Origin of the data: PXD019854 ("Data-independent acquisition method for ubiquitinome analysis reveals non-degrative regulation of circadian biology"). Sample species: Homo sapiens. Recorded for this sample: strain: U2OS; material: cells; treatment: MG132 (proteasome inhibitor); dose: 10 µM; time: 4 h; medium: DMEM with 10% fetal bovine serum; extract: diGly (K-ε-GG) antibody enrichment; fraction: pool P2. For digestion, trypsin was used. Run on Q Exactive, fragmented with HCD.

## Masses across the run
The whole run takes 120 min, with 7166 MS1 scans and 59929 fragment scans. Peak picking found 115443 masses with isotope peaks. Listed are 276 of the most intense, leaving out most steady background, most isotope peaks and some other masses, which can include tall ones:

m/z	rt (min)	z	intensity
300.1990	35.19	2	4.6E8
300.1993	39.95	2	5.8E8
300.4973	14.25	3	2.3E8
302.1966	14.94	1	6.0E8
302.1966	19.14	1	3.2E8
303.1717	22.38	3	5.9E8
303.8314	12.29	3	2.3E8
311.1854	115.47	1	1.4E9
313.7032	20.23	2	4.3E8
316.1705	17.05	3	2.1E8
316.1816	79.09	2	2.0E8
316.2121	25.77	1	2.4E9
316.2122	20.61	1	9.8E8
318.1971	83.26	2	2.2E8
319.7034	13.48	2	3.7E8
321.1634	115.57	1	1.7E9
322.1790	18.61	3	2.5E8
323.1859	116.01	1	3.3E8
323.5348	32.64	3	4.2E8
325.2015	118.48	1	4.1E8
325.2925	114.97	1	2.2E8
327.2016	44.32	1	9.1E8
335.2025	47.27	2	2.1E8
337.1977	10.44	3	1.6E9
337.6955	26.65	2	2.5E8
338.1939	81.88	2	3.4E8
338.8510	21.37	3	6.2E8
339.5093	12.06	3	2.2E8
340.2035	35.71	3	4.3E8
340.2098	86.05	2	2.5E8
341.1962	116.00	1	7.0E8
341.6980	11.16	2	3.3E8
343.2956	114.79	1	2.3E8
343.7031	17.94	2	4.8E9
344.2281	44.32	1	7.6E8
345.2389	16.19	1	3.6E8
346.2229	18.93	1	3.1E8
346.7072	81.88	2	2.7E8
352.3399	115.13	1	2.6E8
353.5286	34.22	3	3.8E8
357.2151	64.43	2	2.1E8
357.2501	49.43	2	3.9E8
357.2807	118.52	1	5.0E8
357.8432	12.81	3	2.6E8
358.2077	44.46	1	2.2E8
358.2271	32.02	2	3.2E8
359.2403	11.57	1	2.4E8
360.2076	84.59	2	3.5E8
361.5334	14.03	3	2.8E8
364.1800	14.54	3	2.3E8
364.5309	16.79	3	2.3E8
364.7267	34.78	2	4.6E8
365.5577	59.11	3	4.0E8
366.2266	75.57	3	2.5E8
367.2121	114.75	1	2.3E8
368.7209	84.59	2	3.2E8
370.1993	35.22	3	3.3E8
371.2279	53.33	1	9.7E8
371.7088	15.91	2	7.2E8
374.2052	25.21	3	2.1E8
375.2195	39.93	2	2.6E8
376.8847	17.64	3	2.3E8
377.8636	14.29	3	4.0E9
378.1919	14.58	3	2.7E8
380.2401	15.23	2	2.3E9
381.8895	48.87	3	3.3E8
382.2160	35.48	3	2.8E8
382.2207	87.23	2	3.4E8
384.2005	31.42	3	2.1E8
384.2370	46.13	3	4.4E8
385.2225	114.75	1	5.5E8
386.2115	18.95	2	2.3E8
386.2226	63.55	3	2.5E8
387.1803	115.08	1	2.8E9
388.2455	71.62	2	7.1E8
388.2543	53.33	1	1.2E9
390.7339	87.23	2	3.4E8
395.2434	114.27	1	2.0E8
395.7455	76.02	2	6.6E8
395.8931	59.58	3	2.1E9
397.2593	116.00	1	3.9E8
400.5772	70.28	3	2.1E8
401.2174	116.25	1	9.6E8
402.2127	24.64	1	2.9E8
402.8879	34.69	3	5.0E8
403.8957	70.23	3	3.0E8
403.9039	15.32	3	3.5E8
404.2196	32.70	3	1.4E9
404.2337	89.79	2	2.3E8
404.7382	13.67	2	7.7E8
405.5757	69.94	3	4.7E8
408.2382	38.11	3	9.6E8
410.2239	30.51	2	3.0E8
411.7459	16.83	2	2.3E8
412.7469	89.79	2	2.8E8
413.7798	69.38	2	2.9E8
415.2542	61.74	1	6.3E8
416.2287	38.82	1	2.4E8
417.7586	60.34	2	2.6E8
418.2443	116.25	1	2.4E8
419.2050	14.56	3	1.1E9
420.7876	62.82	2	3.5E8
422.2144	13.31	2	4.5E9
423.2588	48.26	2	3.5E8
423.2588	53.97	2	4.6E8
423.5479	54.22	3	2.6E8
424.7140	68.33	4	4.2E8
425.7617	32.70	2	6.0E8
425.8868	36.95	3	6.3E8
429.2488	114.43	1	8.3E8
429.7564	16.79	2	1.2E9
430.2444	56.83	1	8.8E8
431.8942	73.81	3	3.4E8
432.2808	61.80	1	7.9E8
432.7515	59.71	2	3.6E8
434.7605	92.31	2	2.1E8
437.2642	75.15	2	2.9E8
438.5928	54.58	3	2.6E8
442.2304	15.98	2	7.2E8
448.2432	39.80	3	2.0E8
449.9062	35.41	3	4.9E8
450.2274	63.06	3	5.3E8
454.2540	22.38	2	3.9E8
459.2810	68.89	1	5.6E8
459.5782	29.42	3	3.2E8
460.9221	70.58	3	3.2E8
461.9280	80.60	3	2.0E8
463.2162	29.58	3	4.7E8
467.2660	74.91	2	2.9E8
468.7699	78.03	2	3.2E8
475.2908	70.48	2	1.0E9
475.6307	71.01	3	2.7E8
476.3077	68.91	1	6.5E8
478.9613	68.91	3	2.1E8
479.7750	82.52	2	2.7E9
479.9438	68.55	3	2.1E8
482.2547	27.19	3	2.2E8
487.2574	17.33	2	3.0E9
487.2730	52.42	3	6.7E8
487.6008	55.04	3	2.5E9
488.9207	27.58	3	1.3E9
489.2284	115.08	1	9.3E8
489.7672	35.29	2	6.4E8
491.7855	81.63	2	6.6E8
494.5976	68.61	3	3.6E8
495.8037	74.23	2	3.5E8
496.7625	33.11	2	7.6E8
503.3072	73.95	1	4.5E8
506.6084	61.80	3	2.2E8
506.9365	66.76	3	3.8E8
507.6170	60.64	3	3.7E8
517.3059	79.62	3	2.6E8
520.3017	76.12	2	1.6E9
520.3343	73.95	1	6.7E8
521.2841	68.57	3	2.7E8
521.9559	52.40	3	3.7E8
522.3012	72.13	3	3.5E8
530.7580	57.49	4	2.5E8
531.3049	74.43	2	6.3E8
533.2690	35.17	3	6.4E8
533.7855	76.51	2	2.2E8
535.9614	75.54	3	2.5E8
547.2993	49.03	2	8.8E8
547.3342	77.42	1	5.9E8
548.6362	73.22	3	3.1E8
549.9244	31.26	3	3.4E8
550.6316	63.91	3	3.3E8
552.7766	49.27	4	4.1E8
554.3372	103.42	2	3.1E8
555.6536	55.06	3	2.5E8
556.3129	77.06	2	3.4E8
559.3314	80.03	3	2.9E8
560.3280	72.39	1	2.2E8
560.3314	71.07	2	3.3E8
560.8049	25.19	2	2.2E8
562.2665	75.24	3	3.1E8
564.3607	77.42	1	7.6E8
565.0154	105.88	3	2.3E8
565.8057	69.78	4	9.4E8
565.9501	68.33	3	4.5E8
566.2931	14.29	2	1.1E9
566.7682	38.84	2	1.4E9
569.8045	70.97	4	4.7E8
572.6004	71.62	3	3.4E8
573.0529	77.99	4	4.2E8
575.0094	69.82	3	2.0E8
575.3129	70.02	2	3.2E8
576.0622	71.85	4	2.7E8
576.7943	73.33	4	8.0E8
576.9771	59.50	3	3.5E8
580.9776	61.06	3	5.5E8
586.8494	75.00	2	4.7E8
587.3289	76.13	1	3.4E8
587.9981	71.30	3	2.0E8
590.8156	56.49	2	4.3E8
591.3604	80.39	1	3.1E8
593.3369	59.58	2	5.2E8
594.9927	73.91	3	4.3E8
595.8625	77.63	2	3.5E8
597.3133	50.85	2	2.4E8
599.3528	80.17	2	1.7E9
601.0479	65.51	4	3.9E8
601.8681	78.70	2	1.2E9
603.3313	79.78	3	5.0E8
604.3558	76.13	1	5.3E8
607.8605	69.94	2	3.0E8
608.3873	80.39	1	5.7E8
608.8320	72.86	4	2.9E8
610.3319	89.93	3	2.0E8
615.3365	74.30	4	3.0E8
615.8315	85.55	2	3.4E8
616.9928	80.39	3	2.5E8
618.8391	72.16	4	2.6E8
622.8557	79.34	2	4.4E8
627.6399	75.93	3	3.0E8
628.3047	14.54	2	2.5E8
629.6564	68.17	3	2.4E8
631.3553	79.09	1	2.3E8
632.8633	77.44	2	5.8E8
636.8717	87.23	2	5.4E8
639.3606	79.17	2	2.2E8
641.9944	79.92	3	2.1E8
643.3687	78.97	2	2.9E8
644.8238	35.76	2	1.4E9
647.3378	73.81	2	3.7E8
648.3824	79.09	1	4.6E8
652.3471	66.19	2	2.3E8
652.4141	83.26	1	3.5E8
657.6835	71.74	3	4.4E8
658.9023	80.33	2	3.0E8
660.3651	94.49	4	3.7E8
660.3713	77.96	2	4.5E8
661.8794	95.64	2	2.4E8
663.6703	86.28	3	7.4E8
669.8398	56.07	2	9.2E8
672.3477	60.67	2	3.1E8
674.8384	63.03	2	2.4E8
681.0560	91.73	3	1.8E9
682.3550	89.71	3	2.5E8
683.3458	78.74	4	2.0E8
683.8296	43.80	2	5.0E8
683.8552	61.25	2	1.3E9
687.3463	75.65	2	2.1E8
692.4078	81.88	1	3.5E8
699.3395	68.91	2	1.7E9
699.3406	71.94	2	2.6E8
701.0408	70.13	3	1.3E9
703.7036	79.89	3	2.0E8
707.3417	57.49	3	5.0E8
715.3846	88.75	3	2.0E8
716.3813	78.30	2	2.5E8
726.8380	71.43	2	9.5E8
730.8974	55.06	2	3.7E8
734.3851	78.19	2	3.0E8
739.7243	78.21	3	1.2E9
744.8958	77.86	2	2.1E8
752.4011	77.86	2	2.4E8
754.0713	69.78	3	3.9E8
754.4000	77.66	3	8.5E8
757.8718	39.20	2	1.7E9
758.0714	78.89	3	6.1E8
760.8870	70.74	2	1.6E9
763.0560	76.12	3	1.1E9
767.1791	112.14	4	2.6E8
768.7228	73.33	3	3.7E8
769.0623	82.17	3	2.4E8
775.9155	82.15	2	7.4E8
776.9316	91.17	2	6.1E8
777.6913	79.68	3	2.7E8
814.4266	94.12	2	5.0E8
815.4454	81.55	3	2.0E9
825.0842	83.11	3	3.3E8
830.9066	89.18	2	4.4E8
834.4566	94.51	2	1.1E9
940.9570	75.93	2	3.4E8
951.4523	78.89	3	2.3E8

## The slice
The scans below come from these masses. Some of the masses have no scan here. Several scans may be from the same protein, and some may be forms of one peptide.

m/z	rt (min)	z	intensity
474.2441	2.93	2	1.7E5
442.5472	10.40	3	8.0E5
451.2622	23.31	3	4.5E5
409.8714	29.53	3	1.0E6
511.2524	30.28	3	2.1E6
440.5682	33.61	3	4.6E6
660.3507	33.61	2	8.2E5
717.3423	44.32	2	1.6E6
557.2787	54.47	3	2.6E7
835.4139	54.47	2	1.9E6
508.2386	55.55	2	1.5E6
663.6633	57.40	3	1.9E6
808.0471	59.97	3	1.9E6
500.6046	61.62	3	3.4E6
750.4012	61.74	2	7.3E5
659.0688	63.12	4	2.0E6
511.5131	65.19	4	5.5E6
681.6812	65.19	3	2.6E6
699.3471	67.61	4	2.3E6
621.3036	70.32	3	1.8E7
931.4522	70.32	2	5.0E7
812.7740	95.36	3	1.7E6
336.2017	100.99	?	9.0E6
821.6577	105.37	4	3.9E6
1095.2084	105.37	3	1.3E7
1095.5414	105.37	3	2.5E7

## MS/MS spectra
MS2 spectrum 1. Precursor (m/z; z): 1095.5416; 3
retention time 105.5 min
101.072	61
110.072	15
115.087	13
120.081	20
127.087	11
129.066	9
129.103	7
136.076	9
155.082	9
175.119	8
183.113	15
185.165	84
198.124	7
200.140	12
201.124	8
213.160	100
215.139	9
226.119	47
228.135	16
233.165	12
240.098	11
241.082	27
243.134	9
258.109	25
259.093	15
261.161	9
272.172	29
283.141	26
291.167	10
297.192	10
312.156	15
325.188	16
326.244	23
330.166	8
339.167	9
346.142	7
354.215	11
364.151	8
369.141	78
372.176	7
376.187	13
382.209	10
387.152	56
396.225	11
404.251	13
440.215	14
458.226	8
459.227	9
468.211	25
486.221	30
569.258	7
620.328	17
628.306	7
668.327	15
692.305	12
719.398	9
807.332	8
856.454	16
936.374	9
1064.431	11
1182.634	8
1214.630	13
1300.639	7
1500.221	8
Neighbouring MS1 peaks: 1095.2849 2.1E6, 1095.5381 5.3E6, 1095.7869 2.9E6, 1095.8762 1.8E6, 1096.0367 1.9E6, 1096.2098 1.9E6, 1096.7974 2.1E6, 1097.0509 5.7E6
Top candidate: IVLFDTLLEEYSVLNK[+114.0429]DIQEDSGM[+15.9949]EPR picked at isotope +1
Chance of being right: 85%
Matched peaks:
m/z 101.072: Imm-Q
m/z 120.081: Imm-F
m/z 136.076: Imm-Y
m/z 175.119: y1
m/z 185.165: a2
m/z 213.160: b2
m/z 272.172: y2
m/z 312.156: int(DTL-18)
m/z 326.244: b3
m/z 330.166: int(DTL)
m/z 346.142: int(FDT-18)
m/z 364.151: int(FDT)
m/z 372.176: int(LEE)
m/z 376.187: int(LFD)
m/z 486.221: int(DIQE)
m/z 628.306: y6-64
m/z 692.305: y6
m/z 807.332: y7
m/z 936.374: y8
m/z 1064.431: y9

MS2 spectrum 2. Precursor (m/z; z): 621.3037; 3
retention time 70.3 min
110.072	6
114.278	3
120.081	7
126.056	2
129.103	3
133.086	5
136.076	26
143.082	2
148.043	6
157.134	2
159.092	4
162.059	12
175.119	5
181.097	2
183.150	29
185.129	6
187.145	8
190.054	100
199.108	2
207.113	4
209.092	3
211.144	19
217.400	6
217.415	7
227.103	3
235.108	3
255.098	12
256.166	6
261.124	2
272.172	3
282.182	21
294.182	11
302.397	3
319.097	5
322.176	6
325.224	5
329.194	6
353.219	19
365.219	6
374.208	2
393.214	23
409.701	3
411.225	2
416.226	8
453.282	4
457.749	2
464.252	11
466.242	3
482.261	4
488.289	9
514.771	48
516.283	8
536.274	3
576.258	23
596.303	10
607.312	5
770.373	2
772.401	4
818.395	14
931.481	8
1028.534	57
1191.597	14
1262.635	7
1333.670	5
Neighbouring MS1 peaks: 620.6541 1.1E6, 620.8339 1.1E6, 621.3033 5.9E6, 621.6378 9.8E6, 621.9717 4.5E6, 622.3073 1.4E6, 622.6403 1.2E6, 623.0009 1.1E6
Top candidate: [+42.0106]-M[+15.9949]EPLAAYPLK[+114.0429]C[+57.0215]SGPR
Chance of being right: 99%
Matched peaks:
m/z 136.076: Imm-Y
m/z 143.082: int(AA)
m/z 157.134: int(LA-28)
m/z 162.059: a1
m/z 175.119: y1
m/z 183.150: int(PL-28)
m/z 185.129: int(LA)
m/z 190.054: b1
m/z 199.108: int(EP-28)
m/z 207.113: int(AY-28)
m/z 209.092: int(EP-18)
m/z 211.144: int(PL)
m/z 227.103: int(EP)
m/z 235.108: int(AY)
m/z 255.098: b2-64
m/z 256.166: int(LAA)
m/z 261.124: int(YP)
m/z 272.172: y2
m/z 282.182: int(PLA)
m/z 319.097: b2
m/z 329.194: y3
m/z 353.219: int(PLAA)
m/z 374.208: int(YPL)
m/z 409.701: y6^2
m/z 411.225: int(EPLA)
m/z 416.226: y4
m/z 453.282: int(PLK[+114.0429])
m/z 466.242: y7^2
m/z 514.771: y8^2
m/z 516.283: int(PLAAY)
m/z 536.274: b5-64
m/z 576.258: y5
m/z 596.303: y9^2
m/z 607.312: b6-64
m/z 770.373: b7-64
m/z 772.401: y13^2
m/z 818.395: y6
m/z 931.481: y7
m/z 1028.534: y8
m/z 1191.597: y9
m/z 1262.635: y10
m/z 1333.670: y11

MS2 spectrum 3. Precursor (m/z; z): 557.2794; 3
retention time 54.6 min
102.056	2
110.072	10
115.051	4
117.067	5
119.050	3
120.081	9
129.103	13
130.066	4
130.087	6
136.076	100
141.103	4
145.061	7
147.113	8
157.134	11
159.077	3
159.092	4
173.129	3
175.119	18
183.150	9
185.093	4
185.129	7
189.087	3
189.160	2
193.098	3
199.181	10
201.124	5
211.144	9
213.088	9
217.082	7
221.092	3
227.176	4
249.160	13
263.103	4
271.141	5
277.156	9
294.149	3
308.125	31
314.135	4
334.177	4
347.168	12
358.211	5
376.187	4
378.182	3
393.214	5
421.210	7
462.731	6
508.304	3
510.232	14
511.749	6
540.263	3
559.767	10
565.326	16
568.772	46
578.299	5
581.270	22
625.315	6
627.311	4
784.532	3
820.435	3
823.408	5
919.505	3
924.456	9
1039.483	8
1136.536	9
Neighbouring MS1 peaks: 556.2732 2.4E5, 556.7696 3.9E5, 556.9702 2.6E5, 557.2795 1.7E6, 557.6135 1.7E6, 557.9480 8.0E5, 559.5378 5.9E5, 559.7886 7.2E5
Top candidate: SGYLLPDTK[+114.0429]AYGDR
Chance of being right: 99%
Matched peaks:
m/z 117.067: a2
m/z 136.076: Imm-Y
m/z 145.061: b2
m/z 175.119: y1
m/z 183.150: int(LP-28)
m/z 185.093: int(PD-28)
m/z 189.087: int(DT-28)
m/z 193.098: int(GY-28)
m/z 199.181: int(LL-28)
m/z 211.144: int(LP)
m/z 213.088: int(PD)
m/z 217.082: int(DT)
m/z 221.092: int(GY)
m/z 227.176: int(LL)
m/z 249.160: int(YL-28)
m/z 277.156: int(YL)
m/z 308.125: b3
m/z 314.135: int(PDT)
m/z 334.177: int(GYL)
m/z 347.168: y3
m/z 393.214: a4
m/z 421.210: b4
m/z 462.731: y7^2
m/z 510.232: y4
m/z 559.767: y9-18^2
m/z 568.772: y9^2
m/z 578.299: int(TK[+114.0429]AY)
m/z 581.270: y5
m/z 625.315: y10^2
m/z 627.311: int(PDTK[+114.0429]A)
m/z 823.408: y6
m/z 924.456: y7
m/z 1039.483: y8
m/z 1136.536: y9

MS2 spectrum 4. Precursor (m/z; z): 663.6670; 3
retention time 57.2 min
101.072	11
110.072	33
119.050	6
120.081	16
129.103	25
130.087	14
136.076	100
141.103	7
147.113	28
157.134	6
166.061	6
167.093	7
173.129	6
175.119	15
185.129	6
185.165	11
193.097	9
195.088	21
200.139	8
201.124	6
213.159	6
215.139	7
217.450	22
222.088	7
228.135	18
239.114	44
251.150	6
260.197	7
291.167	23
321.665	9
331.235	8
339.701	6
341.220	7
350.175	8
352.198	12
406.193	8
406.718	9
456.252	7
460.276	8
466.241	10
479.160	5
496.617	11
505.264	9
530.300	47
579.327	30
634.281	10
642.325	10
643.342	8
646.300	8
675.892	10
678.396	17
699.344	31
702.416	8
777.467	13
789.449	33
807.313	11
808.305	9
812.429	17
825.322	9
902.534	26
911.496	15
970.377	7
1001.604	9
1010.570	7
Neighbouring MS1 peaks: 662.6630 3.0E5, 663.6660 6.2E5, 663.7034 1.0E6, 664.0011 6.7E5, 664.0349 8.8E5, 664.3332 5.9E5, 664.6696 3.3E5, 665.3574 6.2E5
Top candidate: QGYM[+15.9949]SGGAGYVLSK[+114.0429]EALK
Chance of being right: 99%
Matched peaks:
m/z 101.072: a1
m/z 129.103: y1-18
m/z 130.087: y1-17
m/z 136.076: Imm-Y
m/z 147.113: y1
m/z 260.197: y2
m/z 331.235: y3
m/z 460.276: y4
m/z 479.160: b4-17
m/z 702.416: y5
m/z 789.449: y6
m/z 807.313: b9-18
m/z 825.322: b9
m/z 902.534: y7
m/z 970.377: b10-18
m/z 1001.604: y8

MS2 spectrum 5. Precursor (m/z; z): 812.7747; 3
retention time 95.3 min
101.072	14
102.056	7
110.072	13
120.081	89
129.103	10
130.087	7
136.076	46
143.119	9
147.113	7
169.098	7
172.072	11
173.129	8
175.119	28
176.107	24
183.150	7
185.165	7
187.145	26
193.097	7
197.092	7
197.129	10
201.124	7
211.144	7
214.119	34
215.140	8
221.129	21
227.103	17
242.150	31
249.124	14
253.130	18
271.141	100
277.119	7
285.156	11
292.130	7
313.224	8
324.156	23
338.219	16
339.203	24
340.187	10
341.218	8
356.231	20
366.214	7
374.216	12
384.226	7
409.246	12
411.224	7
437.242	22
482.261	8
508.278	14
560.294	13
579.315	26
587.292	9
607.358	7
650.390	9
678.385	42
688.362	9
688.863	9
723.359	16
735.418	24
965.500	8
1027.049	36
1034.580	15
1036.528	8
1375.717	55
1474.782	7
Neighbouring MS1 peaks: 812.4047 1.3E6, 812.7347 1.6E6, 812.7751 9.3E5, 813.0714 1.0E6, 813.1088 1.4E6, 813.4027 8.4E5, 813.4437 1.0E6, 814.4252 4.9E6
Top candidate: VNGLPPEIAAVPELAK[+114.0429]YWAQR
Chance of being right: 99%
Matched peaks:
m/z 101.072: Imm-Q
m/z 102.056: Imm-E
m/z 136.076: Imm-Y
m/z 175.119: y1
m/z 197.092: b2-17
m/z 214.119: b2
m/z 242.150: int(AAV)
m/z 253.130: b3-18
m/z 271.141: b3
m/z 285.156: int(NGL)
m/z 324.156: int(PPE)
m/z 339.203: int(AAVP)
m/z 340.187: int(PEI)
m/z 356.231: a4
m/z 366.214: b4-18
m/z 374.216: y3
m/z 384.226: b4
m/z 411.224: int(PEIA)
m/z 437.242: int(LPPE)
m/z 482.261: int(PEIAA)
m/z 508.278: int(PPEIA)
m/z 560.294: y4
m/z 579.315: int(PPEIAA)
m/z 688.362: y10^2
m/z 688.863: y10^2 13C
m/z 723.359: y5
m/z 965.500: y6
m/z 1027.049: y17^2
m/z 1036.528: y7
m/z 1375.717: y10
m/z 1474.782: y11

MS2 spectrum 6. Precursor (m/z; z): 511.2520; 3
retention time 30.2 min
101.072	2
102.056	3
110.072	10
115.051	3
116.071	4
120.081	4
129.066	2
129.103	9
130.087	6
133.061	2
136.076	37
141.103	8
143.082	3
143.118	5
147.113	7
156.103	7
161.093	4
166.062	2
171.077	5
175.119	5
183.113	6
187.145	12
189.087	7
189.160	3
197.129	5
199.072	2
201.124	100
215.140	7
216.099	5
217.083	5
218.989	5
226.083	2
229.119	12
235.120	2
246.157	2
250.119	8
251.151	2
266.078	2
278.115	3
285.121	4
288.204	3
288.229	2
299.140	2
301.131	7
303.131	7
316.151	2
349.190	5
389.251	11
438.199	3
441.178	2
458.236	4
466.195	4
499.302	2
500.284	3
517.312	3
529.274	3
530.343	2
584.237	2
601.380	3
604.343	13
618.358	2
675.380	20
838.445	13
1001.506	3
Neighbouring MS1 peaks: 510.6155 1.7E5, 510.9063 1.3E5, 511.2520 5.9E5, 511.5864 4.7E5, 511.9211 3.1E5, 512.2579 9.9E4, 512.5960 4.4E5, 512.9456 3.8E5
Top candidate: DISTNYYASQK[+114.0429]K
Chance of being right: 99%
Matched peaks:
m/z 101.072: Imm-Q
m/z 129.103: y1-18
m/z 130.087: y1-17
m/z 136.076: Imm-Y
m/z 147.113: y1
m/z 161.093: int(ST-28)
m/z 171.077: int(ST-18)
m/z 189.087: int(ST)
m/z 201.124: a2
m/z 216.099: int(TN)
m/z 229.119: b2
m/z 250.119: int(NY-28)
m/z 278.115: int(NY)
m/z 285.121: int(STN-18)
m/z 303.131: int(STN)
m/z 316.151: b3
m/z 389.251: y2
m/z 441.178: int(NYY)
m/z 458.236: int(SQK[+114.0429])
m/z 466.195: int(STNY)
m/z 499.302: y3-18
m/z 500.284: y3-17
m/z 517.312: y3
m/z 529.274: int(ASQK[+114.0429])
m/z 604.343: y4
m/z 675.380: y5
m/z 838.445: y6
m/z 1001.506: y7

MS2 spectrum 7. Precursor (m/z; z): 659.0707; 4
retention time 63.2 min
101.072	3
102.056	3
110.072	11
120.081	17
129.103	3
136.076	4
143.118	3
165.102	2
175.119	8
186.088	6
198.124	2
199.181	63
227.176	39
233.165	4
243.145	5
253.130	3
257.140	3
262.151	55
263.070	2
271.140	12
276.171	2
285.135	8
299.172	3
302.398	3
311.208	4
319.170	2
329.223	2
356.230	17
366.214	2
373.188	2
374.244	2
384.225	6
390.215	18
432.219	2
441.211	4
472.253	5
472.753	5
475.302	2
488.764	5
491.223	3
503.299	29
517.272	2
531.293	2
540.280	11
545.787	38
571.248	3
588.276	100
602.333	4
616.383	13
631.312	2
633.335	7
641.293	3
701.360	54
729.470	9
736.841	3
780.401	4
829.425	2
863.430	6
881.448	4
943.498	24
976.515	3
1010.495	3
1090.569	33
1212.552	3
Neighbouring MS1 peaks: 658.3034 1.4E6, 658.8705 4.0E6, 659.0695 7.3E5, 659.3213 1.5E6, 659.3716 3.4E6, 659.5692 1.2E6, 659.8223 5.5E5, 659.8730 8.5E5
Top candidate: TTTHVPPELGQIM[+15.9949]DSETFEK[+114.0429]SR
Chance of being right: 99%
Matched peaks:
m/z 101.072: Imm-Q
m/z 102.056: Imm-E
m/z 110.072: Imm-H
m/z 120.081: Imm-F
m/z 175.119: y1
m/z 262.151: y2
m/z 299.172: int(LGQ)
m/z 319.170: b6^2
m/z 432.219: b8^2
m/z 441.211: b4
m/z 488.764: b9^2
m/z 517.272: b10^2
m/z 540.280: b5
m/z 633.335: y4
m/z 736.841: y11^2
m/z 780.401: y5
m/z 863.430: b8
m/z 881.448: y6
m/z 976.515: b9
m/z 1010.495: y7
m/z 1212.552: y9

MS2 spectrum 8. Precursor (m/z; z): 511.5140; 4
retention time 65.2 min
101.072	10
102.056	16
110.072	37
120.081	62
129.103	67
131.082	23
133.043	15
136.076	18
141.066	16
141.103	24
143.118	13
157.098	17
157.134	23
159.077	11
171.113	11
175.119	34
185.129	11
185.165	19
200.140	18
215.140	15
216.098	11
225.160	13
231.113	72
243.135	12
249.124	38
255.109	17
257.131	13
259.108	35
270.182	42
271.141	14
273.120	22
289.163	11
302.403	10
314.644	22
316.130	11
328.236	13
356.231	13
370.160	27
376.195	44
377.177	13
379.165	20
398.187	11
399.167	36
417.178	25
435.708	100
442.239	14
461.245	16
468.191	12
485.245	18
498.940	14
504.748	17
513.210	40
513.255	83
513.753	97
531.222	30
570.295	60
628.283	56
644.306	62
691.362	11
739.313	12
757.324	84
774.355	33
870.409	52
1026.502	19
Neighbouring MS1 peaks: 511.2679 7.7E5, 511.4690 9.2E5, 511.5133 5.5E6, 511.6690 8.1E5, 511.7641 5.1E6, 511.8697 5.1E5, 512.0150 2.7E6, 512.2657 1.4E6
Top candidate: EFGTNIK[+114.0429]LGVIEDHSNR
Chance of being right: 99%
Matched peaks:
m/z 102.056: a1
m/z 110.072: Imm-H
m/z 120.081: Imm-F
m/z 129.103: int(GV-28)
m/z 131.082: int(GT-28)
m/z 141.066: int(GT-18)
m/z 143.118: int(LG-28)
m/z 157.098: int(GV)
m/z 159.077: int(GT)
m/z 171.113: int(LG)
m/z 175.119: y1
m/z 215.140: int(IE-28)
m/z 216.098: int(TN)
m/z 243.135: int(IE)
m/z 249.124: a2
m/z 255.109: int(GTN-18)
m/z 257.131: y4^2
m/z 259.108: b2-18
m/z 270.182: int(LGV)
m/z 273.120: int(GTN)
m/z 289.163: y2
m/z 314.644: y5^2
m/z 316.130: b3-18
m/z 328.236: int(IK[+114.0429]-28)
m/z 356.231: int(IK[+114.0429])
m/z 370.160: y6-18^2
m/z 376.195: y3
m/z 379.165: y6^2
m/z 417.178: b4-18
m/z 435.708: y7^2
m/z 461.245: y11^3
m/z 485.245: y8^2
m/z 498.940: y12^3
m/z 504.748: y9-18^2
m/z 513.255: y4
m/z 513.753: y9^2
m/z 531.222: b5-18
m/z 570.295: y10^2
m/z 628.283: y5
m/z 644.306: b6-18
m/z 691.362: y11^2
m/z 739.313: y6-18
m/z 757.324: y6
m/z 870.409: y7
m/z 1026.502: y9

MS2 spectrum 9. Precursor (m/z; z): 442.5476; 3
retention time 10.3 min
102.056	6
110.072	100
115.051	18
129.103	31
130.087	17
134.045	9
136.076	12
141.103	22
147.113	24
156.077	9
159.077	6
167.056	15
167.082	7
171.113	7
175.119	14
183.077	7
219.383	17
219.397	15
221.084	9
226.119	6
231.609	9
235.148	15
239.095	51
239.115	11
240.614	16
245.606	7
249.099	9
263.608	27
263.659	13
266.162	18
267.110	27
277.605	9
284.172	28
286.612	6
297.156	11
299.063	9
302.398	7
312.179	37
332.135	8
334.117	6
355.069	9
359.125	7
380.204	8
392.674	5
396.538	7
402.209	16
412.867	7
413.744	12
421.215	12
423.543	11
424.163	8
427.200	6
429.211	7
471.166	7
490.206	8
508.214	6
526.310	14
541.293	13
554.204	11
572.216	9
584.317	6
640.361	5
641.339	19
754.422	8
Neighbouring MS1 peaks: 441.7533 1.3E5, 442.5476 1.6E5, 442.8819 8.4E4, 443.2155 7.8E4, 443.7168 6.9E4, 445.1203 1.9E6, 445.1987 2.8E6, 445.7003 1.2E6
Top candidate: HEM[+15.9949]GTLDK[+114.0429]HK
Chance of being right: 99%
Matched peaks:
m/z 102.056: Imm-E
m/z 110.072: Imm-H
m/z 129.103: y1-18
m/z 130.087: y1-17
m/z 147.113: y1
m/z 239.115: a2
m/z 249.099: b2-18
m/z 263.659: y3^2
m/z 266.162: y2-18
m/z 267.110: b2
m/z 277.605: b5-18^2
m/z 284.172: y2
m/z 286.612: b5^2
m/z 421.215: prec-64^3
m/z 471.166: b4
m/z 508.214: b5-64
m/z 526.310: y3
m/z 554.204: b5-18
m/z 572.216: b5
m/z 641.339: y4
m/z 754.422: y5

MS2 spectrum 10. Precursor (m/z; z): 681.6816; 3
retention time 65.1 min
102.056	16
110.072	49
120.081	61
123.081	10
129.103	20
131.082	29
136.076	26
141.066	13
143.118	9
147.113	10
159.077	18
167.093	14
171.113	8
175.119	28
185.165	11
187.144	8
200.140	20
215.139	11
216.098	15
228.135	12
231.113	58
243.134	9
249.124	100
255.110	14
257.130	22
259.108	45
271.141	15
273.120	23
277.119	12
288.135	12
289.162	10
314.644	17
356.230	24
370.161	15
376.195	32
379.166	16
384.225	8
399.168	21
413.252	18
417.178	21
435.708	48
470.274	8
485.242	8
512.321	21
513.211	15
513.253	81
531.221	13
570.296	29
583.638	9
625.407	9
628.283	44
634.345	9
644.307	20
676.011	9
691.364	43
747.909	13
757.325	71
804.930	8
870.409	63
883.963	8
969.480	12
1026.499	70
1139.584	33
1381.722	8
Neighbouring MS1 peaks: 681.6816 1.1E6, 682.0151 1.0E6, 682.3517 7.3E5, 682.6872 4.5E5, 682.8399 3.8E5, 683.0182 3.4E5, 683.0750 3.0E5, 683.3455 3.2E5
Same neutral mass as scan 8, at another charge and at about the same time. The peaks in common include that scan's y6, y6^2, y7, y7^2, y8^2, y9, y10^2 and y11^2.
Top candidate: EFGTNIK[+114.0429]LGVIEDHSNR
Chance of being right: 99%
Matched peaks:
m/z 102.056: a1
m/z 110.072: Imm-H
m/z 120.081: Imm-F
m/z 131.082: int(GT-28)
m/z 141.066: int(GT-18)
m/z 143.118: int(LG-28)
m/z 159.077: int(GT)
m/z 171.113: int(LG)
m/z 175.119: y1
m/z 200.140: int(NI-28)
m/z 215.139: int(IE-28)
m/z 216.098: int(TN)
m/z 228.135: int(NI)
m/z 243.134: int(IE)
m/z 249.124: a2
m/z 255.110: int(GTN-18)
m/z 257.130: y4^2
m/z 259.108: b2-18
m/z 273.120: int(GTN)
m/z 277.119: b2
m/z 289.162: y2
m/z 314.644: y5^2
m/z 356.230: int(IK[+114.0429])
m/z 370.161: y6-18^2
m/z 376.195: y3
m/z 379.166: y6^2
m/z 413.252: int(K[+114.0429]LG)
m/z 417.178: b4-18
m/z 435.708: y7^2
m/z 470.274: int(NIK[+114.0429])
m/z 485.242: y8^2
m/z 512.321: int(K[+114.0429]LGV)
m/z 513.253: y4
m/z 531.221: b5-18
m/z 570.296: y10^2
m/z 628.283: y5
m/z 644.307: b6-18
m/z 676.011: prec-17^3
m/z 691.364: y11^2
m/z 747.909: y12^2
m/z 757.325: y6
m/z 804.930: y13^2
m/z 870.409: y7
m/z 883.963: y15^2
m/z 969.480: y8
m/z 1026.499: y9
m/z 1139.584: y10
m/z 1381.722: y11

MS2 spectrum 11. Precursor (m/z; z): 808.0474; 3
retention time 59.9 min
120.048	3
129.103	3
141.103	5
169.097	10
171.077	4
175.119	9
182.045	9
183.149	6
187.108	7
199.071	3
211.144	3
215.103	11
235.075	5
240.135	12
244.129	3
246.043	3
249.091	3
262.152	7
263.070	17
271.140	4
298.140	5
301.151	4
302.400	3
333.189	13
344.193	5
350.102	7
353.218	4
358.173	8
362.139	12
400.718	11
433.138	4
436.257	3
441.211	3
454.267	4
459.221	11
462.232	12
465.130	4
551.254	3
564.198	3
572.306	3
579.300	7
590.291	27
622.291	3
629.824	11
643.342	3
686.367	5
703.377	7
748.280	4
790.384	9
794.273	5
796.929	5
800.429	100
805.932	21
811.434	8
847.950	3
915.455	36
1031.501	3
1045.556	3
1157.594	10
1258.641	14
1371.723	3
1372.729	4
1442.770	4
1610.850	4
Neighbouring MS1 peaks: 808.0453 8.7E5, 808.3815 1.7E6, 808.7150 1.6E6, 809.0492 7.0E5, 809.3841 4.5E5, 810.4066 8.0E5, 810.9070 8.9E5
Top candidate: VDM[+15.9949]SDM[+15.9949]TPAALTK[+114.0429]DPIQEASR
Chance of being right: 99%
Matched peaks:
m/z 141.103: int(PA-28)
m/z 169.097: int(PA)
m/z 175.119: y1
m/z 183.149: int(PI-28)
m/z 187.108: a2
m/z 211.144: int(PI)
m/z 215.103: b2
m/z 235.075: int(M[+15.9949]S)
m/z 240.135: int(PAA)
m/z 249.091: int(M[+15.9949]T)
m/z 262.152: y2
m/z 263.070: int(DM[+15.9949])
m/z 298.140: b3-64
m/z 333.189: y3
m/z 344.193: int(TK[+114.0429])
m/z 350.102: int(DM[+15.9949]S)
m/z 353.218: int(PAAL)
m/z 358.173: int(K[+114.0429]D)
m/z 362.139: b3
m/z 400.718: y7^2
m/z 441.211: int(TK[+114.0429]D-18)
m/z 454.267: int(PAALT)
m/z 459.221: int(TK[+114.0429]D)
m/z 462.232: y4
m/z 465.130: int(DM[+15.9949]SD)
m/z 564.198: b5
m/z 572.306: int(LTK[+114.0429]D)
m/z 579.300: y9^2
m/z 590.291: y5
m/z 629.824: y10^2
m/z 686.367: y11^2
m/z 703.377: y6
m/z 748.280: b7-64
m/z 794.273: b7-18
m/z 796.929: y14-18^2
m/z 800.429: y7
m/z 805.932: y14^2
m/z 915.455: y8
m/z 1157.594: y9
m/z 1258.641: y10
m/z 1371.723: y11
m/z 1372.729: y11 13C
m/z 1442.770: y12
m/z 1610.850: y14

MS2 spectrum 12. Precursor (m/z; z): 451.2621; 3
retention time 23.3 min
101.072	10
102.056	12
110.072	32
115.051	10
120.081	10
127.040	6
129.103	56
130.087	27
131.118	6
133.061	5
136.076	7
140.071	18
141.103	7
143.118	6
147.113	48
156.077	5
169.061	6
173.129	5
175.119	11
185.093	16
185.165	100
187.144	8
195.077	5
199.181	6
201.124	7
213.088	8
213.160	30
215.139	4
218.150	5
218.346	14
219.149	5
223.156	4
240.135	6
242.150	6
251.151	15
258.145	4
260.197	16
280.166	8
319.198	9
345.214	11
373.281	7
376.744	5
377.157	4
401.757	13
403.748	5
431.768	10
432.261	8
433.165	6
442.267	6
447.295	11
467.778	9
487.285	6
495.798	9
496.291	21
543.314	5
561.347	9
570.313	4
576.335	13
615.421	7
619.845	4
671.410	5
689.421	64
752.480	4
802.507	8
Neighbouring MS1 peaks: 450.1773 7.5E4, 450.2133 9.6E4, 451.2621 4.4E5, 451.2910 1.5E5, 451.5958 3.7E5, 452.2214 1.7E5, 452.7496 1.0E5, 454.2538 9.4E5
Top candidate: ETLQQHK[+114.0429]LLK
Chance of being right: 99%
Matched peaks:
m/z 101.072: Imm-Q
m/z 102.056: a1
m/z 110.072: Imm-H
m/z 129.103: y1-18
m/z 130.087: y1-17
m/z 147.113: y1
m/z 187.144: y3^2
m/z 213.088: b2-18
m/z 260.197: y2
m/z 373.281: y3
m/z 376.744: y5^2
m/z 432.261: y6-17^2
m/z 496.291: y7-17^2
m/z 561.347: y8^2
m/z 615.421: y4
m/z 752.480: y5

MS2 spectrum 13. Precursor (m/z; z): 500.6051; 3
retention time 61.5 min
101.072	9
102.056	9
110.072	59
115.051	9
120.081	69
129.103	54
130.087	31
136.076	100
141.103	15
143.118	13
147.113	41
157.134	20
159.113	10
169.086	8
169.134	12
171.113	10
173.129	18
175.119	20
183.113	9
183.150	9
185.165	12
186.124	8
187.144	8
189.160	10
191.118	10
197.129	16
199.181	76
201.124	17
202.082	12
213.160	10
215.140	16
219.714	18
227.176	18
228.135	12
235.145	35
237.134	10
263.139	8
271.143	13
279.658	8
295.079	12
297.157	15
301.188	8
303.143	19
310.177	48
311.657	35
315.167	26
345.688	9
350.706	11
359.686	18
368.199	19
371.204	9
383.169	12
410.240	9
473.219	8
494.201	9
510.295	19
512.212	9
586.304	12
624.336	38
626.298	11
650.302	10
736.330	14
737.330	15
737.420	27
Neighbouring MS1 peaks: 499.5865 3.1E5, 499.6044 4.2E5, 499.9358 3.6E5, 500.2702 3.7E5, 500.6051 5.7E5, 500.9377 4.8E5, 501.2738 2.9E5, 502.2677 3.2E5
Top candidate: M[+15.9949]M[+15.9949]K[+114.0429]LIINSLYK
Chance of being right: 99%
Matched peaks:
m/z 129.103: y1-18
m/z 130.087: y1-17
m/z 136.076: Imm-Y
m/z 147.113: y1
m/z 295.079: b2
m/z 297.157: int(INS-18)
m/z 310.177: y2
m/z 315.167: int(INS)
m/z 473.219: b3-64
m/z 510.295: y4
m/z 586.304: b4-64
m/z 624.336: y5
m/z 650.302: b4
m/z 737.420: y6

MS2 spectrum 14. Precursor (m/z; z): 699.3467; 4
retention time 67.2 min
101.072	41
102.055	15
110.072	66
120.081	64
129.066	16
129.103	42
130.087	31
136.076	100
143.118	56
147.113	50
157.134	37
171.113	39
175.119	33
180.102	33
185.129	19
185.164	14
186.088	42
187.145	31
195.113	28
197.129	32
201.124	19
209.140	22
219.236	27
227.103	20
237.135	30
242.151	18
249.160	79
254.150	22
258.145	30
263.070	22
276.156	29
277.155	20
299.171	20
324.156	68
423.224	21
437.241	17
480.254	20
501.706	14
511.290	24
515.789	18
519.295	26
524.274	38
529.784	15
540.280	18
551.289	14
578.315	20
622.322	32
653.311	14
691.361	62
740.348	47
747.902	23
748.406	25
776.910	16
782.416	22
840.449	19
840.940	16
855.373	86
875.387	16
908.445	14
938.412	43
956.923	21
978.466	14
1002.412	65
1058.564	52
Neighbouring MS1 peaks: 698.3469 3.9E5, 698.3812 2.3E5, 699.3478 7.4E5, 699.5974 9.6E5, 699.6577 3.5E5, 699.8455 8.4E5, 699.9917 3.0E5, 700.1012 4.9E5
Top candidate: IYK[+114.0429]TTTHVPPELGQIM[+15.9949]DSETFEK
Chance of being right: 99%
Matched peaks:
m/z 101.072: Imm-Q
m/z 102.055: Imm-E
m/z 110.072: Imm-H
m/z 120.081: Imm-F
m/z 129.103: y1-18
m/z 130.087: y1-17
m/z 136.076: Imm-Y
m/z 143.118: int(LG-28)
m/z 147.113: y1
m/z 171.113: int(LG)
m/z 186.088: int(GQ)
m/z 195.113: int(PP)
m/z 197.129: int(VP)
m/z 209.140: int(HV-28)
m/z 227.103: int(PE)
m/z 237.135: int(HV)
m/z 242.151: int(QI)
m/z 249.160: a2
m/z 258.145: y2-18
m/z 263.070: int(M[+15.9949]D)
m/z 276.156: y2
m/z 277.155: b2
m/z 299.171: int(LGQ)
m/z 324.156: int(PPE)
m/z 423.224: y3
m/z 437.241: int(PPEL)
m/z 480.254: b7^2
m/z 501.706: y8^2
m/z 519.295: b3
m/z 524.274: y4
m/z 529.784: b8^2
m/z 578.315: b9^2
m/z 622.322: int(PPELGQ)
m/z 653.311: y5
m/z 691.361: b11^2
m/z 740.348: y6
m/z 747.902: b12^2
m/z 748.406: b12^2 13C
m/z 840.449: b14^2
m/z 855.373: y7
m/z 938.412: y8-64
m/z 978.466: y17-17^2
m/z 1002.412: y8
m/z 1058.564: b8

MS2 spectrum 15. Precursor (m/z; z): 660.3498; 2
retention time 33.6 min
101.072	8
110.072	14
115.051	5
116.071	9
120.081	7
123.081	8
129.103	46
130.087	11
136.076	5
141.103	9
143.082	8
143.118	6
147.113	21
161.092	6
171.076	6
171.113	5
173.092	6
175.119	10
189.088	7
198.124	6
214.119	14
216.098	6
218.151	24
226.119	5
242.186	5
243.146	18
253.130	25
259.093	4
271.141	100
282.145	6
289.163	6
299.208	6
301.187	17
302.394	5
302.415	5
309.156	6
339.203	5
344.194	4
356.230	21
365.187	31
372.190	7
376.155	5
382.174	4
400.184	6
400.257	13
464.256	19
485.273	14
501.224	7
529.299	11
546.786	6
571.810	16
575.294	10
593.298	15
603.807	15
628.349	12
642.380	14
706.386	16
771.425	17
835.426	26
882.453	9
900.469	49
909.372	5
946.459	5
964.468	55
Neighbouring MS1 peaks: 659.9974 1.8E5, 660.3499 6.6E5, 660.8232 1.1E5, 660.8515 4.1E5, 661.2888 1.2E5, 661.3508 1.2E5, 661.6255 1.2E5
Top candidate: LK[+114.0429]EEIEVM[+15.9949]AK
Chance of being right: 99%
Matched peaks:
m/z 129.103: y1-18
m/z 130.087: y1-17
m/z 147.113: y1
m/z 218.151: y2
m/z 301.187: y3-64
m/z 339.203: b2-17
m/z 356.230: b2
m/z 365.187: y3
m/z 376.155: int(EVM[+15.9949])
m/z 400.257: y4-64
m/z 464.256: y4
m/z 485.273: b3
m/z 501.224: int(EEIE)
m/z 529.299: y5-64
m/z 571.810: y9-64^2
m/z 575.294: y5-18
m/z 593.298: y5
m/z 603.807: y9^2
m/z 628.349: prec-64^2
m/z 642.380: y6-64
m/z 706.386: y6
m/z 771.425: y7-64
m/z 835.426: y7
m/z 900.469: y8-64
m/z 946.459: y8-18
m/z 964.468: y8

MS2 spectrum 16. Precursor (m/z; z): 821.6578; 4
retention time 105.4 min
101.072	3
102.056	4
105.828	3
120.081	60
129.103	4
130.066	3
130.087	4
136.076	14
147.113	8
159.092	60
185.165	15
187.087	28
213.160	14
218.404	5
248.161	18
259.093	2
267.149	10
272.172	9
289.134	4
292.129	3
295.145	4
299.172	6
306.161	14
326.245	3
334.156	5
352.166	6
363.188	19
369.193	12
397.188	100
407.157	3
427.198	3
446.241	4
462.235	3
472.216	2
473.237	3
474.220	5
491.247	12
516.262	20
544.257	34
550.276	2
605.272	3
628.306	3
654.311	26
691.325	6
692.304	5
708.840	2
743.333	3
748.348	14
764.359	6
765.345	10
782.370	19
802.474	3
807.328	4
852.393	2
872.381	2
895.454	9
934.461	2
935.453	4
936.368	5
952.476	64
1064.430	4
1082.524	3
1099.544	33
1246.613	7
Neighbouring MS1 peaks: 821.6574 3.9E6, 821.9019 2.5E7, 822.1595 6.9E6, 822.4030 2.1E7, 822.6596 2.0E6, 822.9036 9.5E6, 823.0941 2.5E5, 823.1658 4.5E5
Top candidate: IVLFDTLLEEYSVLNK[+114.0429]DIQEDSGM[+15.9949]EPR
Chance of being right: 90%
Matched peaks:
m/z 101.072: Imm-Q
m/z 102.056: Imm-E
m/z 120.081: Imm-F
m/z 136.076: Imm-Y
m/z 185.165: a2
m/z 213.160: b2
m/z 272.172: y2
m/z 326.245: b3
m/z 605.272: y5
m/z 628.306: y6-64
m/z 692.304: y6
m/z 743.333: y7-64
m/z 802.474: b7
m/z 807.328: y7
m/z 872.381: y8-64
m/z 936.368: y8
m/z 1064.430: y9

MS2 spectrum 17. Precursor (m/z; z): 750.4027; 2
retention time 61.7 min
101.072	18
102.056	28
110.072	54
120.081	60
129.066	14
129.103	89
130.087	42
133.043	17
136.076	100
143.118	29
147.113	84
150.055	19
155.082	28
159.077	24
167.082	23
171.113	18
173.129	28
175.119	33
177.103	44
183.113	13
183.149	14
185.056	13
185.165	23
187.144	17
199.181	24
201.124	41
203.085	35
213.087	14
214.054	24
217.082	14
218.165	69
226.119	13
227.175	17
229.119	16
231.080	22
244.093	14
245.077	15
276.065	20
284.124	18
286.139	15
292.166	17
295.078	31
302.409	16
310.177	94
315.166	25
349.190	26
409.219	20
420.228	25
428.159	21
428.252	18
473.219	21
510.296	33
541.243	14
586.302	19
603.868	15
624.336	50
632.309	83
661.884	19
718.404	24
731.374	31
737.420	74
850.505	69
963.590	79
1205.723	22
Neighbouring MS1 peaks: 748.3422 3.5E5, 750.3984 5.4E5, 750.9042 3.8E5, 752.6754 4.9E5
Same neutral mass as scan 13, at another charge and at about the same time. Shared peaks include scan 13's b2, y1, y2, y4, y5 and y6.
Top candidate: M[+15.9949]M[+15.9949]K[+114.0429]LIINSLYK
Chance of being right: 99%
Matched peaks:
m/z 129.103: y1-18
m/z 130.087: y1-17
m/z 136.076: Imm-Y
m/z 147.113: y1
m/z 231.080: b2-64
m/z 292.166: y2-18
m/z 295.078: b2
m/z 310.177: y2
m/z 315.166: int(INS)
m/z 428.252: int(IINS)
m/z 473.219: b3-64
m/z 510.296: y4
m/z 586.302: b4-64
m/z 624.336: y5
m/z 718.404: prec-64^2
m/z 737.420: y6
m/z 850.505: y7
m/z 963.590: y8
m/z 1205.723: y9

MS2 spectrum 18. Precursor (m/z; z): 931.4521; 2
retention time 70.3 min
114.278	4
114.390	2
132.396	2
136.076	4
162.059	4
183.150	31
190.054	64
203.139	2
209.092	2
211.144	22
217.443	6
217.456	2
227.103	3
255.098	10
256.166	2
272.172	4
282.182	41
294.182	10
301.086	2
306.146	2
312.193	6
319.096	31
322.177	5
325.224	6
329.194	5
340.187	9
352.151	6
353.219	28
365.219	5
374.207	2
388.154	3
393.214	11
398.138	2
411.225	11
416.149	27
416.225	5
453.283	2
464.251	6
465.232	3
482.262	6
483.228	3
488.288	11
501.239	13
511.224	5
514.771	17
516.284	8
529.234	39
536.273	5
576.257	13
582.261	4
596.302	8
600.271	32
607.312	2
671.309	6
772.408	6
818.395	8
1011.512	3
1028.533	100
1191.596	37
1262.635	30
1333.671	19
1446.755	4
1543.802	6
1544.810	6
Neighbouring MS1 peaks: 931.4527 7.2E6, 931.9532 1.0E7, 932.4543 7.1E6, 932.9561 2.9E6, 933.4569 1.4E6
The same neutral mass as scan 2, at another charge and at about the same time. The peaks in common include that scan's y6, y8, y8^2, y9, y9^2, y10, y11 and y13^2.
Top candidate: [+42.0106]-M[+15.9949]EPLAAYPLK[+114.0429]C[+57.0215]SGPR
Chance of being right: 99%
Matched peaks:
m/z 136.076: Imm-Y
m/z 162.059: a1
m/z 183.150: int(PL-28)
m/z 190.054: b1
m/z 209.092: int(EP-18)
m/z 211.144: int(PL)
m/z 227.103: int(EP)
m/z 255.098: b2-64
m/z 256.166: int(LAA)
m/z 272.172: y2
m/z 282.182: int(PLA)
m/z 301.086: b2-18
m/z 306.146: int(AAY)
m/z 319.096: b2
m/z 322.177: int(EPL-18)
m/z 329.194: y3
m/z 340.187: int(EPL)
m/z 352.151: b3-64
m/z 353.219: int(PLAA)
m/z 374.207: int(YPL)
m/z 388.154: a3
m/z 398.138: b3-18
m/z 411.225: int(EPLA)
m/z 416.149: b3
m/z 416.225: y4
m/z 453.283: int(PLK[+114.0429])
m/z 465.232: b4-64
m/z 501.239: a4
m/z 511.224: b4-18
m/z 514.771: y8^2
m/z 516.284: int(PLAAY)
m/z 529.234: b4
m/z 536.273: b5-64
m/z 576.257: y5
m/z 582.261: b5-18
m/z 596.302: y9^2
m/z 600.271: b5
m/z 607.312: b6-64
m/z 671.309: b6
m/z 772.408: y13^2
m/z 818.395: y6
m/z 1011.512: y8-17
m/z 1028.533: y8
m/z 1191.596: y9
m/z 1262.635: y10
m/z 1333.671: y11
m/z 1446.755: y12
m/z 1543.802: y13
m/z 1544.810: y13 13C

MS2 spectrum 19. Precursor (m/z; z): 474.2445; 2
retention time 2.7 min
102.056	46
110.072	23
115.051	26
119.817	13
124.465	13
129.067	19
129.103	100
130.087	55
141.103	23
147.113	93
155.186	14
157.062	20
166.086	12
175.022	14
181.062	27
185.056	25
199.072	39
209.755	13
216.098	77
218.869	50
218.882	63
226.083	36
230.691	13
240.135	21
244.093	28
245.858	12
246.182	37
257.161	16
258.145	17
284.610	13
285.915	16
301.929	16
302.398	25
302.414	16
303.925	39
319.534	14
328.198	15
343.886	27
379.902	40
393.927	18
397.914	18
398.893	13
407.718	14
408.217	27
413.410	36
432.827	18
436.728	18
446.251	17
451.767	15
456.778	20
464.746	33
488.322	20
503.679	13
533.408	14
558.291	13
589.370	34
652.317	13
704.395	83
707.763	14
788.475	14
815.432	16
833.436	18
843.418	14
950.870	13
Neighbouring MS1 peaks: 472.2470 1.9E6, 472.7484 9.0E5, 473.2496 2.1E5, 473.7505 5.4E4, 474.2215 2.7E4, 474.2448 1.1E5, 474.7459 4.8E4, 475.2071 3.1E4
Top candidate: NEDTK[+114.0429]VK
Chance of being right: 99%
Matched peaks:
m/z 102.056: Imm-E
m/z 129.103: y1-18
m/z 130.087: y1-17
m/z 147.113: y1
m/z 216.098: a2
m/z 226.083: b2-18
m/z 244.093: b2
m/z 246.182: y2
m/z 408.217: y6-18^2
m/z 488.322: y3
m/z 558.291: int(DTK[+114.0429]V)
m/z 589.370: y4
m/z 704.395: y5
m/z 815.432: y6-18
m/z 833.436: y6

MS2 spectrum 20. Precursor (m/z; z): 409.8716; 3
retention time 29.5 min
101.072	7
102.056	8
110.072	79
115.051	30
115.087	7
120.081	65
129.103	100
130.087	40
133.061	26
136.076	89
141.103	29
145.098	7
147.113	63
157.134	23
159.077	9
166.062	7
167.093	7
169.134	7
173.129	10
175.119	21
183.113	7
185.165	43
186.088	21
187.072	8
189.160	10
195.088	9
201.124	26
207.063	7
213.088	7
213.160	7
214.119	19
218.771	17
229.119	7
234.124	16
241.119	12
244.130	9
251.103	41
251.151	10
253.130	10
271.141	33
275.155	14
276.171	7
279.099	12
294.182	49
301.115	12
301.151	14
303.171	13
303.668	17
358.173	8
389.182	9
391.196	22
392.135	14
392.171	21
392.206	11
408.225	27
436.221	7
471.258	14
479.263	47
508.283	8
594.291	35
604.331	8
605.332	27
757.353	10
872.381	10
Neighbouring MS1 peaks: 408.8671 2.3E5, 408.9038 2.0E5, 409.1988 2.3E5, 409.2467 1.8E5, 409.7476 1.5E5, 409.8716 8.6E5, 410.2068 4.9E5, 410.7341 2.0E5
Top candidate: IK[+114.0429]DYDANFK
Chance of being right: 99%
Matched peaks:
m/z 120.081: Imm-F
m/z 129.103: y1-18
m/z 130.087: y1-17
m/z 136.076: Imm-Y
m/z 147.113: y1
m/z 276.171: y2-18
m/z 294.182: y2
m/z 301.115: int(DAN)
m/z 391.196: y3-17
m/z 408.225: y3
m/z 471.258: b3
m/z 479.263: y4
m/z 594.291: y5
m/z 757.353: y6
m/z 872.381: y7

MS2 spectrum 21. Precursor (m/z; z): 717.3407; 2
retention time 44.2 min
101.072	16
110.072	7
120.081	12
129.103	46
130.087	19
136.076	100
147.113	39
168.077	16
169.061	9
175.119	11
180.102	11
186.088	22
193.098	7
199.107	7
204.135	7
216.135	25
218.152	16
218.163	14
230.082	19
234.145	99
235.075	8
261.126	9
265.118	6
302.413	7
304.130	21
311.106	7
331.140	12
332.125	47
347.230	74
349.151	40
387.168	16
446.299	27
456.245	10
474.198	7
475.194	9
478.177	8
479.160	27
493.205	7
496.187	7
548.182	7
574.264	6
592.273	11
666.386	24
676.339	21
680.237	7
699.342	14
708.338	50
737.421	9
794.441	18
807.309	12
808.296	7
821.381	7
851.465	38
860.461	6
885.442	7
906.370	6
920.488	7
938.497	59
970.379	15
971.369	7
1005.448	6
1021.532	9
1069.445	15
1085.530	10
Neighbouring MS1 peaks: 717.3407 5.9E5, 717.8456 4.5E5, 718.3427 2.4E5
Compared with scan 4, the neutral mass is about 555.31 Da lighter. Shared peaks include that scan's y1. Moved by the same mass: that scan's y7 to 347.230 (y3 here), y8 to 446.299 (y4 here).
Top candidate: QGYM[+15.9949]SGGAGYVLSK
Chance of being right: 99%
Matched peaks:
m/z 101.072: a1
m/z 129.103: y1-18
m/z 130.087: y1-17
m/z 136.076: Imm-Y
m/z 147.113: y1
m/z 168.077: b2-18
m/z 169.061: b2-17
m/z 186.088: b2
m/z 216.135: y2-18
m/z 234.145: y2
m/z 235.075: int(M[+15.9949]S)
m/z 311.106: int(YM[+15.9949])
m/z 331.140: b3-18
m/z 332.125: b3-17
m/z 347.230: y3
m/z 349.151: b3
m/z 446.299: y4
m/z 478.177: b4-18
m/z 479.160: b4-17
m/z 496.187: b4
m/z 666.386: y6
m/z 680.237: b7-17
m/z 708.338: prec-18^2
m/z 737.421: y7
m/z 794.441: y8
m/z 807.309: b9-18
m/z 808.296: b9-17
m/z 851.465: y9
m/z 920.488: y10-18
m/z 938.497: y10
m/z 970.379: b10-18
m/z 1021.532: y11-64
m/z 1069.445: b11-18
m/z 1085.530: y11

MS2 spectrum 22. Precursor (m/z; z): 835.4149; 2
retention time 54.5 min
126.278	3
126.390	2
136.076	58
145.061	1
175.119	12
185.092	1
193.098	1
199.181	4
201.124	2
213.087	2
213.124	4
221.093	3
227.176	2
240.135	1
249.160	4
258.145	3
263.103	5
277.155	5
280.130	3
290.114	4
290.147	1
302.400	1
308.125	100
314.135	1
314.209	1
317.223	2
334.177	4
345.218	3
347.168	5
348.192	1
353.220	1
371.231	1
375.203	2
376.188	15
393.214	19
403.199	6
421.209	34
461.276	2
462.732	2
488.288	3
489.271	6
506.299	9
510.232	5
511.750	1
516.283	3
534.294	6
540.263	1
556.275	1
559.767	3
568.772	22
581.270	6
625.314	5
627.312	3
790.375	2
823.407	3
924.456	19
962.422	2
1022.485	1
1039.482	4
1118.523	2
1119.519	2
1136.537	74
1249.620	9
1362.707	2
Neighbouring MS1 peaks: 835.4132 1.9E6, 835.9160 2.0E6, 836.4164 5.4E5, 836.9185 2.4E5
The same neutral mass as scan 3, at another charge and at about the same time. Shared peaks include that scan's y5, y6, y7, y7^2, y8, y9, y9^2 and y10^2.
Top candidate: SGYLLPDTK[+114.0429]AYGDR
Chance of being right: 99%
Matched peaks:
m/z 136.076: Imm-Y
m/z 145.061: b2
m/z 175.119: y1
m/z 185.092: int(PD-28)
m/z 193.098: int(GY-28)
m/z 199.181: int(LL-28)
m/z 213.087: int(PD)
m/z 221.093: int(GY)
m/z 227.176: int(LL)
m/z 249.160: int(YL-28)
m/z 277.155: int(YL)
m/z 280.130: a3
m/z 290.114: b3-18
m/z 290.147: y2
m/z 308.125: b3
m/z 314.135: int(PDT)
m/z 334.177: int(GYL)
m/z 347.168: y3
m/z 393.214: a4
m/z 403.199: b4-18
m/z 421.209: b4
m/z 462.732: y7^2
m/z 506.299: a5
m/z 510.232: y4
m/z 516.283: b5-18
m/z 534.294: b5
m/z 556.275: int(PDTK[+114.0429])
m/z 559.767: y9-18^2
m/z 568.772: y9^2
m/z 581.270: y5
m/z 625.314: y10^2
m/z 627.312: int(PDTK[+114.0429]A)
m/z 790.375: int(PDTK[+114.0429]AY)
m/z 823.407: y6
m/z 924.456: y7
m/z 1039.482: y8
m/z 1118.523: y9-18
m/z 1119.519: y9-17
m/z 1136.537: y9
m/z 1249.620: y10
m/z 1362.707: y11

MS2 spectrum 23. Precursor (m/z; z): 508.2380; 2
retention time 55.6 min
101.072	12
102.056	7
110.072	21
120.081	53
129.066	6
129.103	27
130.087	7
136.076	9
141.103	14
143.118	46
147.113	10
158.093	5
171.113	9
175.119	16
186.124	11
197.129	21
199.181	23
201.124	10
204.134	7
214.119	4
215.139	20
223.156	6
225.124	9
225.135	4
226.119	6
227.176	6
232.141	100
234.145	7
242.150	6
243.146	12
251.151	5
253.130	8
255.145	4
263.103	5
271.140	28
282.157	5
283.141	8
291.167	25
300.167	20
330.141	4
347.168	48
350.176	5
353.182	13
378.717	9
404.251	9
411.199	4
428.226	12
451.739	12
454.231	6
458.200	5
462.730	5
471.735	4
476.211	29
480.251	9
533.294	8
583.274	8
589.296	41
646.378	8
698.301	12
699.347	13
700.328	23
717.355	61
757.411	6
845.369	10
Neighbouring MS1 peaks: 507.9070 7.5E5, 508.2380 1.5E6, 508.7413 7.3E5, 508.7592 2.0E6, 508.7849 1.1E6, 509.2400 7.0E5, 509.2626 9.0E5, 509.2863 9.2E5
Top candidate: GLFDEYGSK
Chance of being right: 90%
Matched peaks:
m/z 102.056: Imm-E
m/z 120.081: Imm-F
m/z 129.103: y1-18
m/z 130.087: y1-17
m/z 136.076: Imm-Y
m/z 143.118: a2
m/z 147.113: y1
m/z 171.113: b2
m/z 234.145: y2
m/z 291.167: y3
m/z 454.231: y4
m/z 583.274: y5
m/z 698.301: y6
m/z 845.369: y7

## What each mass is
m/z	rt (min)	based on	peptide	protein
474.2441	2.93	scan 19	NEDTK[+114.0429]VK	C1GALT1
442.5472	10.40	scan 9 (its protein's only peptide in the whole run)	HEM[+15.9949]GTLDK[+114.0429]HK	SPTLC3 (rests on one peptide)
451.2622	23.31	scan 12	ETLQQHK[+114.0429]LLK	HSP90B1 (or a close relative)
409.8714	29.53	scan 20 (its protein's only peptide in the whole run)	IK[+114.0429]DYDANFK	MRPL45 (rests on one peptide)
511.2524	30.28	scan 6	DISTNYYASQK[+114.0429]K	HSP90B1
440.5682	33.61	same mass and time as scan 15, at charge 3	LK[+114.0429]EEIEVM[+15.9949]AK	ZMPSTE24
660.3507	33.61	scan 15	LK[+114.0429]EEIEVM[+15.9949]AK	ZMPSTE24
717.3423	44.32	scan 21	QGYM[+15.9949]SGGAGYVLSK	C1GALT1
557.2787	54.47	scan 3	SGYLLPDTK[+114.0429]AYGDR	HSP90B1
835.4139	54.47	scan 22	SGYLLPDTK[+114.0429]AYGDR	HSP90B1
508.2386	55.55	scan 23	GLFDEYGSK	HSP90B1 (or a close relative)
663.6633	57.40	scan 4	QGYM[+15.9949]SGGAGYVLSK[+114.0429]EALK	C1GALT1
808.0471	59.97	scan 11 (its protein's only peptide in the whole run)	VDM[+15.9949]SDM[+15.9949]TPAALTK[+114.0429]DPIQEASR	FHIP1A (rests on one peptide)
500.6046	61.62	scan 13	M[+15.9949]M[+15.9949]K[+114.0429]LIINSLYK	HSP90B1
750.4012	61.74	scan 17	M[+15.9949]M[+15.9949]K[+114.0429]LIINSLYK	HSP90B1
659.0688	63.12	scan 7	TTTHVPPELGQIM[+15.9949]DSETFEK[+114.0429]SR	ZMPSTE24
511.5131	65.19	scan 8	EFGTNIK[+114.0429]LGVIEDHSNR	HSP90B1 (or a close relative)
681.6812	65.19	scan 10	EFGTNIK[+114.0429]LGVIEDHSNR	HSP90B1 (or a close relative)
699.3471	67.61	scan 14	IYK[+114.0429]TTTHVPPELGQIM[+15.9949]DSETFEK	ZMPSTE24
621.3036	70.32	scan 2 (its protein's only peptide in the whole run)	[+42.0106]-M[+15.9949]EPLAAYPLK[+114.0429]C[+57.0215]SGPR	GPX8 (rests on one peptide)
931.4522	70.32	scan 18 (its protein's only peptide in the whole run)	[+42.0106]-M[+15.9949]EPLAAYPLK[+114.0429]C[+57.0215]SGPR	GPX8 (rests on one peptide)
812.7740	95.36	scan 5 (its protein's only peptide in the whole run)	VNGLPPEIAAVPELAK[+114.0429]YWAQR	TGS1 (rests on one peptide)
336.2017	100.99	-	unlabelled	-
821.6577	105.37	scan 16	IVLFDTLLEEYSVLNK[+114.0429]DIQEDSGM[+15.9949]EPR	ZMPSTE24
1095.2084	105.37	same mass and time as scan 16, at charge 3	IVLFDTLLEEYSVLNK[+114.0429]DIQEDSGM[+15.9949]EPR	ZMPSTE24
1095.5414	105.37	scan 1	IVLFDTLLEEYSVLNK[+114.0429]DIQEDSGM[+15.9949]EPR picked at isotope +1	ZMPSTE24

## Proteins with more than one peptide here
- Scans 1, 7, 14, 15 and 16: 4 peptides of CAAX prenyl protease 1 homolog (ZMPSTE24, O75844). These scans cover residues 44-68, 234-243 and 277-303 of its 475 residues.
- Scans 3, 6, 8, 10, 12, 13, 17, 22 and 23: 6 peptides of Endoplasmin (HSP90B1, P14625). These scans cover residues 85-95, 396-404, 449-458, 487-503, 672-683 and 725-738 of its 803 residues. 3 of the peptides could also come from a close relative.
- Scans 4, 19 and 21: 3 peptides of Glycoprotein-N-acetylgalactosamine 3-beta-galactosyltransferase 1 (C1GALT1, Q9NS00). These scans cover residues 204-221 and 353-359 of its 363 residues.